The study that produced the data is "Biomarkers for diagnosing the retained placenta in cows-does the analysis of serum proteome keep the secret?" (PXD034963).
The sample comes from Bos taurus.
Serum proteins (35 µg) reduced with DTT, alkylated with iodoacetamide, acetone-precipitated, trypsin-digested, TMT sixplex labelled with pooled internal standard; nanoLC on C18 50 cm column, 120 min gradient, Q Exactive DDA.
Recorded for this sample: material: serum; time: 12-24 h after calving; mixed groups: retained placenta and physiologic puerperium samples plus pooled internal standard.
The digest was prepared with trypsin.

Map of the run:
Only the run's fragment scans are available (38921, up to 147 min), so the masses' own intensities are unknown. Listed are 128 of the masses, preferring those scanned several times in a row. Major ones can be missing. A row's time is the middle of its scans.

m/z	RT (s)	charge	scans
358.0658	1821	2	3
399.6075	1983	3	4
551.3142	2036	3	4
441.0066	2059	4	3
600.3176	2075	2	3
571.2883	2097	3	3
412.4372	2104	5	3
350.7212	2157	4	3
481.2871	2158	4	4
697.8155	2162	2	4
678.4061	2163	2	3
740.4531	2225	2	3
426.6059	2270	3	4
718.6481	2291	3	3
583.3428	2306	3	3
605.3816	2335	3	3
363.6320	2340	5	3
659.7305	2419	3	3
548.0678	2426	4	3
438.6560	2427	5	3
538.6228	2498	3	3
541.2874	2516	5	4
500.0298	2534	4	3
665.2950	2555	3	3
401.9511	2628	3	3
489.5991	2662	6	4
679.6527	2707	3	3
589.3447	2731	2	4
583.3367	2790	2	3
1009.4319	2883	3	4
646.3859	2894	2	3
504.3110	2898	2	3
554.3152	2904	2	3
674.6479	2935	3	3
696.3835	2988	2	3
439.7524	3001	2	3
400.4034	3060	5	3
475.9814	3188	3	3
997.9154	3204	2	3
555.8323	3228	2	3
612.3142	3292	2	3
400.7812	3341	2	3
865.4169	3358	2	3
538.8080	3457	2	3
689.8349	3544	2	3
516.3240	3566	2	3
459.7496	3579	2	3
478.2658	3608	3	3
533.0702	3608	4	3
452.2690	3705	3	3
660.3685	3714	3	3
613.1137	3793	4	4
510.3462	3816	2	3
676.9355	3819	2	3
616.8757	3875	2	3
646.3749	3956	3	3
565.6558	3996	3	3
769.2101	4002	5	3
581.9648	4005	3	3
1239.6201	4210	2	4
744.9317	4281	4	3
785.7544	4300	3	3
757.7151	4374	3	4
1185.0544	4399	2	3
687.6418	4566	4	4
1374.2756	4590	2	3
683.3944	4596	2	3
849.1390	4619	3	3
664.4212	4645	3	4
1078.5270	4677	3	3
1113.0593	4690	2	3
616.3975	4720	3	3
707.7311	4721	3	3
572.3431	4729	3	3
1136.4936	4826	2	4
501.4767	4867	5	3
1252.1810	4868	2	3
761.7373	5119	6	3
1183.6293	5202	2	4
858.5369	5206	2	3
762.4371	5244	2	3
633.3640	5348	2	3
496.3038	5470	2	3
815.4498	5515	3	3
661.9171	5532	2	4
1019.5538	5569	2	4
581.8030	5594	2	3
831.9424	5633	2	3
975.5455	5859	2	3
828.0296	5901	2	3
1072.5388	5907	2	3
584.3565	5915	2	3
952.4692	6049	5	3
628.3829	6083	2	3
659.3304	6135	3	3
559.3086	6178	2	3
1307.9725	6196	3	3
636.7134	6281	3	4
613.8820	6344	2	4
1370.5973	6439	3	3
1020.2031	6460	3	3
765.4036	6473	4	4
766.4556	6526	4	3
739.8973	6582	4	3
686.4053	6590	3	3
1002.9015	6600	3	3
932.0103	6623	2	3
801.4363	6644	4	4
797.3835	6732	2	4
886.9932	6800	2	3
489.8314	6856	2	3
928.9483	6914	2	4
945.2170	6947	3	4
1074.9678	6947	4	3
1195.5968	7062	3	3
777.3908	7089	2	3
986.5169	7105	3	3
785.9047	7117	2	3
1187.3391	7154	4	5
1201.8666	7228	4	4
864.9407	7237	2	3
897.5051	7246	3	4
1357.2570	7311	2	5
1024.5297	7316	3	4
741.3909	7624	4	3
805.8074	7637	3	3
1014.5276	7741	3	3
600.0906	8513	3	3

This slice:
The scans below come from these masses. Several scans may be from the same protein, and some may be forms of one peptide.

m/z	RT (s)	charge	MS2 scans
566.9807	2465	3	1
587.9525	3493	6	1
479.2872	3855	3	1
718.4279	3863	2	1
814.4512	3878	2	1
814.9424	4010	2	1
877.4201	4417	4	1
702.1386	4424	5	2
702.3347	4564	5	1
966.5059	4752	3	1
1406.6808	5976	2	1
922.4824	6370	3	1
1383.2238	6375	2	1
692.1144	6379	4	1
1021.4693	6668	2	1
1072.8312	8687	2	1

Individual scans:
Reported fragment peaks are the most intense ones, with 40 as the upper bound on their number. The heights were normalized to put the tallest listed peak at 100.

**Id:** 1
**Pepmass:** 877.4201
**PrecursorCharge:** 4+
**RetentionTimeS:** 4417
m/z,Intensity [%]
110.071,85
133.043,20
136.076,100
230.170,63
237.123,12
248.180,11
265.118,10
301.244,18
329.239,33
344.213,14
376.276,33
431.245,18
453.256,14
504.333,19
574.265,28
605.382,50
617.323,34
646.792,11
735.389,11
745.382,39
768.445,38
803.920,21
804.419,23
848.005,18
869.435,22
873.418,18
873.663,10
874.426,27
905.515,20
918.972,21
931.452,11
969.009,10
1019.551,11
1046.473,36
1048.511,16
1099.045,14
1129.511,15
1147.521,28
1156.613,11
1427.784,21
Call: [TMT6plex]-NSWQEGDTYTC[Carbamidomethyl]VVMHEALHNHYTQK[TMT6plex]
Probability: 99%
Alternatives: -
Interpreted peaks: {"imm. H": 110.071, "imm. C(cam)": 133.043, "imm. Y": 136.076, "intact tag": 230.170, "internal-TY-CO": 237.123, "internal-TY": 265.118, "b1": 344.213, "y1": 376.276, "b2": 431.245, "y5++": 453.256, "y2": 504.333, "y3": 605.382, "b3": 617.323, "y10++": 735.389, "b4": 745.382, "y4": 768.445, "y11++": 803.920, "y11++ isotope": 804.419, "y12++": 869.435, "b5": 874.426, "y13++": 918.972, "b6": 931.452, "y6": 1019.551, "b7": 1046.473, "y16++": 1099.045, "b8-H2O": 1129.511, "b8": 1147.521, "y7": 1156.613}

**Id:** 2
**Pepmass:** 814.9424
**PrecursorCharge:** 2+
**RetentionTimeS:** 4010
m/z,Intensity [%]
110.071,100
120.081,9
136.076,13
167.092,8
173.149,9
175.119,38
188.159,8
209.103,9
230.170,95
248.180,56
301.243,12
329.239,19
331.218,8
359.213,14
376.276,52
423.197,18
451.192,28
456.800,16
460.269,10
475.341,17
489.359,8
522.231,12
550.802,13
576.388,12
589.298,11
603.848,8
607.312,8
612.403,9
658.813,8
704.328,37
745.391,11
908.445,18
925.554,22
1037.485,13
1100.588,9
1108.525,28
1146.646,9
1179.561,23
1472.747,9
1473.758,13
Call: [TMT6plex]-ETEN[Deamidated]SYVSLK[TMT6plex]
Probability: 99%
Alternatives: -
Interpreted peaks: {"imm. Y": 136.076, "intact tag": 230.170, "a1": 331.218, "b1": 359.213, "y1": 376.276, "y2": 489.359, "y3": 576.388, "b3": 589.298, "b4": 704.328, "y6": 925.554}

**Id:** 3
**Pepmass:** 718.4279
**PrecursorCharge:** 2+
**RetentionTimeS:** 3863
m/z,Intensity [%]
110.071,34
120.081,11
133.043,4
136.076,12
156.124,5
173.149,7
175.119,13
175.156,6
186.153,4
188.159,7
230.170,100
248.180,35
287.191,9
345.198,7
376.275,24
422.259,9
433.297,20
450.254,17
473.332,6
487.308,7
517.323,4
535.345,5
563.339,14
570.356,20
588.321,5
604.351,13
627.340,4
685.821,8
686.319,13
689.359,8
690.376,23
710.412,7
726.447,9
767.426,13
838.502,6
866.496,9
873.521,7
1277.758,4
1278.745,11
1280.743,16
Call: [TMT6plex]-GYIFGVHGK[TMT6plex]
Probability: 99%
Alternatives: -
Interpreted peaks: {"imm. H": 110.071, "imm. F": 120.081, "imm. Y": 136.076, "intact tag": 230.170, "b1": 287.191, "y1": 376.275, "a2": 422.259, "y2": 433.297, "b2": 450.254, "a3": 535.345, "b3": 563.339, "y3": 570.356, "b4": 710.412, "y5": 726.447, "b5": 767.426, "a6": 838.502, "b6": 866.496, "y6": 873.521}

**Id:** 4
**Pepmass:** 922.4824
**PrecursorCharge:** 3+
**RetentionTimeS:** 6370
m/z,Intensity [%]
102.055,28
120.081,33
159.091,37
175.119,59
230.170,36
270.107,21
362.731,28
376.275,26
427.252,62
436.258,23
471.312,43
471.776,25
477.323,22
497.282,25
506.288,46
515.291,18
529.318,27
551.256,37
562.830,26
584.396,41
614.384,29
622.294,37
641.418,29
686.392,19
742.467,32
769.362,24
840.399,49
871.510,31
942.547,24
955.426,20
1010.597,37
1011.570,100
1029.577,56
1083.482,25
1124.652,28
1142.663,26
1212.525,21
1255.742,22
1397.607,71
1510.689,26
Call: [TMT6plex]-GAILGTEASIILGQEQDAFAGGFDR
Probability: 99%
Alternatives: -
Interpreted peaks: {"imm. E": 102.055, "imm. F": 120.081, "y1": 175.119, "intact tag": 230.170, "b3": 471.312, "y5": 551.256, "b4": 584.396, "y6": 622.294, "b5": 641.418, "b6": 742.467, "y7": 769.362, "y8": 840.399, "b7": 871.510, "b8": 942.547, "y9": 955.426, "b9-H2O": 1011.570, "b9": 1029.577, "y10": 1083.482, "b10-H2O": 1124.652, "b10": 1142.663, "y11": 1212.525, "b11": 1255.742, "y13": 1397.607, "y14": 1510.689}

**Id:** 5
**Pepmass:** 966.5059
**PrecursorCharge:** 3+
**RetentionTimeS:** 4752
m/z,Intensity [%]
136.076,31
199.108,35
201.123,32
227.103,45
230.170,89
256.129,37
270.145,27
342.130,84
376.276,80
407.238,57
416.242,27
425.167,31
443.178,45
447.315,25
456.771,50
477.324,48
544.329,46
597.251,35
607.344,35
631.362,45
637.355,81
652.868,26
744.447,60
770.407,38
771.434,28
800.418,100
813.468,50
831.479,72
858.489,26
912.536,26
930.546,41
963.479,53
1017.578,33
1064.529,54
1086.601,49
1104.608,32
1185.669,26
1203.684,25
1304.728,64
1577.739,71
Call: [TMT6plex]-SQVSLSVSSVTLEDTTTYYC[Carbamidomethyl]AK[TMT6plex]
Probability: 75%
Alternatives: -
Interpreted peaks: {"imm. Y": 136.076, "internal-SL": 201.123, "intact tag": 230.170, "y1": 376.276, "y2": 447.315, "b3": 544.329, "y3": 607.344, "b4": 631.362, "b5": 744.447, "y4": 770.407, "b6-H2O": 813.468, "b6": 831.479, "b7-H2O": 912.536, "b7": 930.546, "b8": 1017.578, "b9-H2O": 1086.601, "b9": 1104.608, "b10-H2O": 1185.669, "b10": 1203.684, "b11": 1304.728}

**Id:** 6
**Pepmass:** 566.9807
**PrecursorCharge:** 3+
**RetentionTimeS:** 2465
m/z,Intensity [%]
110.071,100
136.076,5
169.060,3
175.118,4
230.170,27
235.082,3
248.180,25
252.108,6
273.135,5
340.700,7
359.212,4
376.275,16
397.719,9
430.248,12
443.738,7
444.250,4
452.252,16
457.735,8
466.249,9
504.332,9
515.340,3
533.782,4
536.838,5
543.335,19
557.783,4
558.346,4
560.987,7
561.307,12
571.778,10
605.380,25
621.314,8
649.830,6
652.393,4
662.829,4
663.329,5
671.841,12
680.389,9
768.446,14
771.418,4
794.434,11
Compared with scan 1, the neutral mass is about 1807.73 Da lighter. The peaks in common include that scan's y1, y2, y3 and y4.
Call: [TMT6plex]-EALHNHYTQK[TMT6plex]
Probability: 99%
Alternatives: -
Interpreted peaks: {"imm. H": 110.071, "imm. Y": 136.076, "intact tag": 230.170, "internal-HN": 252.108, "b4++": 340.700, "b1": 359.212, "y1": 376.275, "b5++": 397.719, "b2": 430.248, "y5-H2O++": 444.250, "b6-NH3++": 457.735, "b6++": 466.249, "y2": 504.332, "a3": 515.340, "b3": 543.335, "prec-NH3+++": 561.307, "y3": 605.380, "a4": 652.393, "b4": 680.389, "y4": 768.446, "b5": 794.434}

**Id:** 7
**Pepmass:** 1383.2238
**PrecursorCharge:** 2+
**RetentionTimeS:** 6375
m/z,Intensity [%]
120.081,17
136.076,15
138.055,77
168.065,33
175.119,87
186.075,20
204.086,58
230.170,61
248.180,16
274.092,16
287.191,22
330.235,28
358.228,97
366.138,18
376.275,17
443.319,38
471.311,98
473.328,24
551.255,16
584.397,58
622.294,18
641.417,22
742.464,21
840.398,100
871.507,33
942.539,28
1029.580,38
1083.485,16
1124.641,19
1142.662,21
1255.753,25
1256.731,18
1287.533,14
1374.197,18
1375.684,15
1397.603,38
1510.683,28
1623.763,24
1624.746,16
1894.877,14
The same neutral mass as scan 4, at another charge and at about the same time. Shared peaks include that scan's b11, y1, y5, y6, y8, y10, y13 and y14.
Call: [TMT6plex]-GAILGTEASIILGQEQDAFAGGFDR
Probability: 99%
Alternatives: -
Interpreted peaks: {"imm. F": 120.081, "y1": 175.119, "intact tag": 230.170, "b1": 287.191, "a2": 330.235, "b2": 358.228, "a3": 443.319, "b3": 471.311, "y5": 551.255, "b4": 584.397, "y6": 622.294, "b5": 641.417, "b6": 742.464, "y8": 840.398, "b7": 871.507, "b8": 942.539, "b9": 1029.580, "y10": 1083.485, "b10-H2O": 1124.641, "b10": 1142.662, "b11": 1255.753, "prec-H2O++": 1374.197, "y13": 1397.603, "y14": 1510.683, "y15": 1623.763}

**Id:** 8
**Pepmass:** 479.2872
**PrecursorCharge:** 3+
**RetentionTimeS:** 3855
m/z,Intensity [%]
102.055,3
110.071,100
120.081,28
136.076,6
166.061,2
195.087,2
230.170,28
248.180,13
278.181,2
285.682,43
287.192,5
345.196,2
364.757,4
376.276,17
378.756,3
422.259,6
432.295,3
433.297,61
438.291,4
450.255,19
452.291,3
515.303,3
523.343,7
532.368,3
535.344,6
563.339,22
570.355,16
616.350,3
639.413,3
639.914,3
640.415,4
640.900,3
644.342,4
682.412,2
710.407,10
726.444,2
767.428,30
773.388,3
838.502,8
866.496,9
Same neutral mass as scan 3, in a different charge state and at about the same time. Shared peaks include scan 3's b3, b4, b5, b6, y1, y2, y3 and y5.
Call: [TMT6plex]-GYIFGVHGK[TMT6plex]
Probability: 99%
Alternatives: -
Interpreted peaks: {"imm. H": 110.071, "imm. F": 120.081, "imm. Y": 136.076, "internal-HG": 195.087, "intact tag": 230.170, "y3++": 285.682, "b1": 287.192, "y1": 376.276, "a2": 422.259, "y2": 433.297, "b2": 450.255, "a3": 535.344, "b3": 563.339, "y3": 570.355, "a4": 682.412, "b4": 710.407, "y5": 726.444, "b5": 767.428, "a6": 838.502, "b6": 866.496}

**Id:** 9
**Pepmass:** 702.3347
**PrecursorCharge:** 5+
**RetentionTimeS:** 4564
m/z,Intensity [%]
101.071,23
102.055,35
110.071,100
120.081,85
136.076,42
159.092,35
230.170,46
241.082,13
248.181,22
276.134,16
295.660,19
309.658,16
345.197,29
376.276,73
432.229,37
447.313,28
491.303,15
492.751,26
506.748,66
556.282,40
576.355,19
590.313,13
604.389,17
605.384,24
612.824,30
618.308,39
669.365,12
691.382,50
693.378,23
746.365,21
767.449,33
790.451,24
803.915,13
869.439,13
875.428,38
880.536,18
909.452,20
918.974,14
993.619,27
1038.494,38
Against scan 1, this peptide measures about 0.99 Da heavier. Shared peaks include that scan's y1, y3, y11++, y12++ and y13++. Moved by the same mass: scan 1's b1 to 345.197, b2 to 432.229, b3 to 618.308, b4 to 746.365.
Call: [TMT6plex]-N[Deamidated]SWQEGDTYTC[Carbamidomethyl]VVMHEALHNHYTQK[TMT6plex]
Probability: 90%
Alternatives: -
Interpreted peaks: {"imm. Q": 101.071, "imm. E": 102.055, "imm. H": 110.071, "imm. Y": 136.076, "imm. W": 159.092, "intact tag": 230.170, "b1": 345.197, "y1": 376.276, "b2": 432.229, "a3": 590.313, "y3": 605.384, "b3": 618.308, "b4": 746.365, "y11++": 803.915, "y12++": 869.439, "y13++": 918.974}

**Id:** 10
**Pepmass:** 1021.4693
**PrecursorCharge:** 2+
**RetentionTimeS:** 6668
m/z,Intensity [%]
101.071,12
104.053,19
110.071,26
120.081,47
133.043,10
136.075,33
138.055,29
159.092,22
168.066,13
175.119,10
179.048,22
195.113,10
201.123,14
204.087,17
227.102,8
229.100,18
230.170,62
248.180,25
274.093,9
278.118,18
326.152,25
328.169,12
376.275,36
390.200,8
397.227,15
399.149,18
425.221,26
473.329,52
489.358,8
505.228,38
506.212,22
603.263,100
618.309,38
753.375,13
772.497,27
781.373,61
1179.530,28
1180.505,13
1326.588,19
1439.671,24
Call: [TMT6plex]-C[Carbamidomethyl]DLYPGEDFLPPMVC[Carbamidomethyl]
Probability: 99%
Alternatives: -
Interpreted peaks: {"imm. M": 104.053, "imm. F": 120.081, "imm. C(cam)": 133.043, "imm. Y": 136.075, "y1": 179.048, "internal-PP": 195.113, "internal-PM": 229.100, "intact tag": 230.170, "y2": 278.118, "internal-PPM": 326.152, "internal-PMV": 328.169, "b1": 390.200, "internal-PGED": 399.149, "internal-PPMV": 425.221, "b2": 505.228, "y4": 506.212, "y5": 603.263, "b3": 618.309, "a4": 753.375, "b4": 781.373, "b9": 1326.588, "b10": 1439.671}

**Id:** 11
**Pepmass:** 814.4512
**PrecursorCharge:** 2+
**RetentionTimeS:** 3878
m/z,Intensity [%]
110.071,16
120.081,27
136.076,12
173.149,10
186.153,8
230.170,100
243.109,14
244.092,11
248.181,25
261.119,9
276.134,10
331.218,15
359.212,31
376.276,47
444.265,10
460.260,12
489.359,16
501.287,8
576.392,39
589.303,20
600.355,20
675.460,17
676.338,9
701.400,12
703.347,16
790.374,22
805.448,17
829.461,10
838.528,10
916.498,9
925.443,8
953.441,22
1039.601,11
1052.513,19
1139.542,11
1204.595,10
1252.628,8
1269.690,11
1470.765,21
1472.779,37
Against scan 2, the neutral mass is about 0.98 Da lighter. The peaks in common include scan 2's b1, b3, y1, y2 and y3. Moved by the same mass: scan 2's b4 to 703.347.
Call: [TMT6plex]-ETENSYVSLK[TMT6plex]
Probability: 99%
Alternatives: -
Interpreted peaks: {"imm. Y": 136.076, "intact tag": 230.170, "internal-EN": 244.092, "a1": 331.218, "b1": 359.212, "y1": 376.276, "b2": 460.260, "y2": 489.359, "y3": 576.392, "b3": 589.303, "y4": 675.460, "b4": 703.347, "b5": 790.374, "prec-H2O++": 805.448, "y5": 838.528, "a6": 925.443, "b6": 953.441, "y7": 1039.601, "b7": 1052.513, "b8": 1139.542, "b9": 1252.628, "y9": 1269.690}

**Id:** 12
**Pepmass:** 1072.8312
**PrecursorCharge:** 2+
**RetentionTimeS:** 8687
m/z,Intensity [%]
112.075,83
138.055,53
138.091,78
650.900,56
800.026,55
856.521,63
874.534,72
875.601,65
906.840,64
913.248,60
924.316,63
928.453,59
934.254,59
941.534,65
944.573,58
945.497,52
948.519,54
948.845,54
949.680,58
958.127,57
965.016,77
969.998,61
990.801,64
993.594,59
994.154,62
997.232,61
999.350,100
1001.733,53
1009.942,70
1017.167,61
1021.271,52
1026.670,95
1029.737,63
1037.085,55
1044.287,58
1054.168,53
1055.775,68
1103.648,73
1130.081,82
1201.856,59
Call: unknown

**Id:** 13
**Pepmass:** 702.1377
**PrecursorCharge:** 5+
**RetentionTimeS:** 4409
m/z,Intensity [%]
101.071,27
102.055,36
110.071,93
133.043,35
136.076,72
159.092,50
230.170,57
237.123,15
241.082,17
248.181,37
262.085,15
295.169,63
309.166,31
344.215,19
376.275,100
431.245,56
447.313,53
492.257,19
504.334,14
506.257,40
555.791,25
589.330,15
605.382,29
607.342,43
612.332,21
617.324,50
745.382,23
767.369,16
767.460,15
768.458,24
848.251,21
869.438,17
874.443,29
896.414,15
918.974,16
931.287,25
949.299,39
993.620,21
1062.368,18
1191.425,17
The same neutral mass as scan 1, in a different charge state and at about the same time. The peaks in common include scan 1's b2, b3, b4, y1, y2, y3, y12++ and y13++.
Call: [TMT6plex]-NSWQEGDTYTC[Carbamidomethyl]VVMHEALHNHYTQK[TMT6plex]
Probability: 90%
Alternatives: -
Interpreted peaks: {"imm. Q": 101.071, "imm. E": 102.055, "imm. H": 110.071, "imm. C(cam)": 133.043, "imm. Y": 136.076, "imm. W": 159.092, "intact tag": 230.170, "internal-TC[Carbamidomethyl]": 262.085, "b1": 344.215, "y1": 376.275, "b2": 431.245, "y2": 504.334, "a3": 589.330, "y3": 605.382, "b3": 617.324, "b4": 745.382, "y12++": 869.438, "y13++": 918.974}

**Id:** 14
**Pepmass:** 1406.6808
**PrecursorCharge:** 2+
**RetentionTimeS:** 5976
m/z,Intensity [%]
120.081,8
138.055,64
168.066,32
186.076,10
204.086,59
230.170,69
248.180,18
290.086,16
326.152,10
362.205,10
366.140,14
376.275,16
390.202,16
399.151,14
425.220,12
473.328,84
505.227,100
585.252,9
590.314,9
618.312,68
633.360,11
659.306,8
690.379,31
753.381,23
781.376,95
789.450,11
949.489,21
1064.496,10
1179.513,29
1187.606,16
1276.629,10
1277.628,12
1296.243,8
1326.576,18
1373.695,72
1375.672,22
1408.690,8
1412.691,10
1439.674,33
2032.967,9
Against scan 10, this peptide measures about 770.42 Da heavier. Shared peaks include that scan's b1, b2, b3, b4, b9 and b10. Shifted by that mass: that scan's y1 to 949.489 (y6 here), y4 to 1276.629 (y9 here), y5 to 1373.695 (y10 here).
Call: [TMT6plex]-C[Carbamidomethyl]DLYPGEDFLPPMVC[Carbamidomethyl]VGC[Carbamidomethyl]PK[TMT6plex]
Probability: 99%
Alternatives: -
Interpreted peaks: {"imm. F": 120.081, "intact tag": 230.170, "internal-PPM": 326.152, "a1": 362.205, "y1": 376.275, "b1": 390.202, "internal-PGED": 399.151, "internal-PPMV": 425.220, "y2": 473.328, "b2": 505.227, "internal-PPMVC[Carbamidomethyl]": 585.252, "a3": 590.314, "b3": 618.312, "y3": 633.360, "internal-PGEDFL": 659.306, "y4": 690.379, "a4": 753.381, "b4": 781.376, "y5": 789.450, "y6": 949.489, "b7": 1064.496, "b8": 1179.513, "y9": 1276.629, "y9 isotope": 1277.628, "b9": 1326.576, "y10": 1373.695, "b10": 1439.674}

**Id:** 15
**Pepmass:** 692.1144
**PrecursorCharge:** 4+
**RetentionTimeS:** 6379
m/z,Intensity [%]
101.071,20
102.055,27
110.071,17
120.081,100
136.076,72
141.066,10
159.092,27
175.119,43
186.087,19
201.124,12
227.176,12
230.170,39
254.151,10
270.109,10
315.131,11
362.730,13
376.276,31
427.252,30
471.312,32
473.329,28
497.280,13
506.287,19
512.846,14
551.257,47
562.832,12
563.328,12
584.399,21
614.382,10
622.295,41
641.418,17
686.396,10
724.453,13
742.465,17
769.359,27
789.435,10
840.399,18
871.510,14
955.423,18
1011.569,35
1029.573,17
Same neutral mass as scan 4, in a different charge state and at about the same time. The peaks in common include scan 4's b7, b9, y1, y5, y6, y7, y8 and y9.
Call: [TMT6plex]-GAILGTEASIILGQEQDAFAGGFDR
Probability: 99%
Alternatives: -
Interpreted peaks: {"imm. Q": 101.071, "imm. E": 102.055, "imm. F": 120.081, "y1": 175.119, "internal-GQ": 186.087, "internal-SI": 201.124, "internal-IL": 227.176, "intact tag": 230.170, "internal-GQE": 315.131, "b3": 471.312, "y5": 551.257, "b4": 584.399, "y6": 622.295, "b5": 641.418, "b6-H2O": 724.453, "b6": 742.465, "y7": 769.359, "y8": 840.399, "b7": 871.510, "y9": 955.423, "b9-H2O": 1011.569, "b9": 1029.573}

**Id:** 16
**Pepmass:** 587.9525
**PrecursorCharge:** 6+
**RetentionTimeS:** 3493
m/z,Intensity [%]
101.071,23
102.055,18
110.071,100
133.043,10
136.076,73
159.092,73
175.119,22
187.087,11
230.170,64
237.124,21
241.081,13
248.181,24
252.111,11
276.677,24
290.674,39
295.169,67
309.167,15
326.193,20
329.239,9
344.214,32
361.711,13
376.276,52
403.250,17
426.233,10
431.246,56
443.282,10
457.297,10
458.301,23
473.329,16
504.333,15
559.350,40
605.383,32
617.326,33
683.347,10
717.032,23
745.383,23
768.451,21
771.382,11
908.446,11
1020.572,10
Compared with scan 13, this peptide measures about 16.02 Da heavier. Shared peaks include scan 13's b1, b2, b3, b4, y1, y2 and y3.
Call: [TMT6plex]-NSWQEGDTYTC[Carbamidomethyl]VVM[Oxidation]HEALHNHYTQK[TMT6plex]
Probability: 85%
Alternatives: -
Interpreted peaks: {"imm. Q": 101.071, "imm. E": 102.055, "imm. H": 110.071, "imm. C(cam)": 133.043, "imm. Y": 136.076, "imm. W": 159.092, "intact tag": 230.170, "internal-HN": 252.111, "b1": 344.214, "y1": 376.276, "a2": 403.250, "b2": 431.246, "y2": 504.333, "y3": 605.383, "b3": 617.326, "b4": 745.383, "y4": 768.451}

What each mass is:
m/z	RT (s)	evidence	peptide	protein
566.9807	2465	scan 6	[TMT6plex]-EALHNHYTQK[TMT6plex]	Ig-like domain-containing protein (A0A3Q1M3L6)
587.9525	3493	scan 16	[TMT6plex]-NSWQEGDTYTC[Carbamidomethyl]VVM[Oxidation]HEALHNHYTQK[TMT6plex]	Ig-like domain-containing protein (A0A3Q1M3L6)
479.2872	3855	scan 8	[TMT6plex]-GYIFGVHGK[TMT6plex]	CRP
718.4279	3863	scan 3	[TMT6plex]-GYIFGVHGK[TMT6plex]	CRP
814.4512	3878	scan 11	[TMT6plex]-ETENSYVSLK[TMT6plex]	CRP
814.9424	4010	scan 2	[TMT6plex]-ETEN[Deamidated]SYVSLK[TMT6plex]	CRP
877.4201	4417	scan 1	[TMT6plex]-NSWQEGDTYTC[Carbamidomethyl]VVMHEALHNHYTQK[TMT6plex]	Ig-like domain-containing protein (A0A3Q1M3L6)
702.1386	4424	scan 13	[TMT6plex]-NSWQEGDTYTC[Carbamidomethyl]VVMHEALHNHYTQK[TMT6plex]	Ig-like domain-containing protein (A0A3Q1M3L6)
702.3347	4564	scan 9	[TMT6plex]-N[Deamidated]SWQEGDTYTC[Carbamidomethyl]VVMHEALHNHYTQK[TMT6plex]	Ig-like domain-containing protein (A0A3Q1M3L6)
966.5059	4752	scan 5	[TMT6plex]-SQVSLSVSSVTLEDTTTYYC[Carbamidomethyl]AK[TMT6plex] (uncertain)	-
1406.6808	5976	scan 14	[TMT6plex]-C[Carbamidomethyl]DLYPGEDFLPPMVC[Carbamidomethyl]VGC[Carbamidomethyl]PK[TMT6plex]	KNG2
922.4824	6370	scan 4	[TMT6plex]-GAILGTEASIILGQEQDAFAGGFDR	CRP
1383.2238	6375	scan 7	[TMT6plex]-GAILGTEASIILGQEQDAFAGGFDR	CRP
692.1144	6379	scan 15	[TMT6plex]-GAILGTEASIILGQEQDAFAGGFDR	CRP
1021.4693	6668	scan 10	[TMT6plex]-C[Carbamidomethyl]DLYPGEDFLPPMVC[Carbamidomethyl]	KNG2
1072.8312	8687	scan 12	unlabelled	-

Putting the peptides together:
- Scans 1, 6, 9, 13 and 16: 2 peptides of Ig-like domain-containing protein (A0A3Q1M3L6). These scans cover residues 323-347 of its 425 residues.
- Scans 2, 3, 4, 7, 8, 11 and 15: 3 peptides of Pentraxin family member (CRP, C4T8B4). These scans cover residues 33-42, 91-99 and 143-167 of its 224 residues.
- Scans 10 and 14: 2 peptides of Kininogen-2 (KNG2, P01045). These scans cover residues 247-266 of its 619 residues.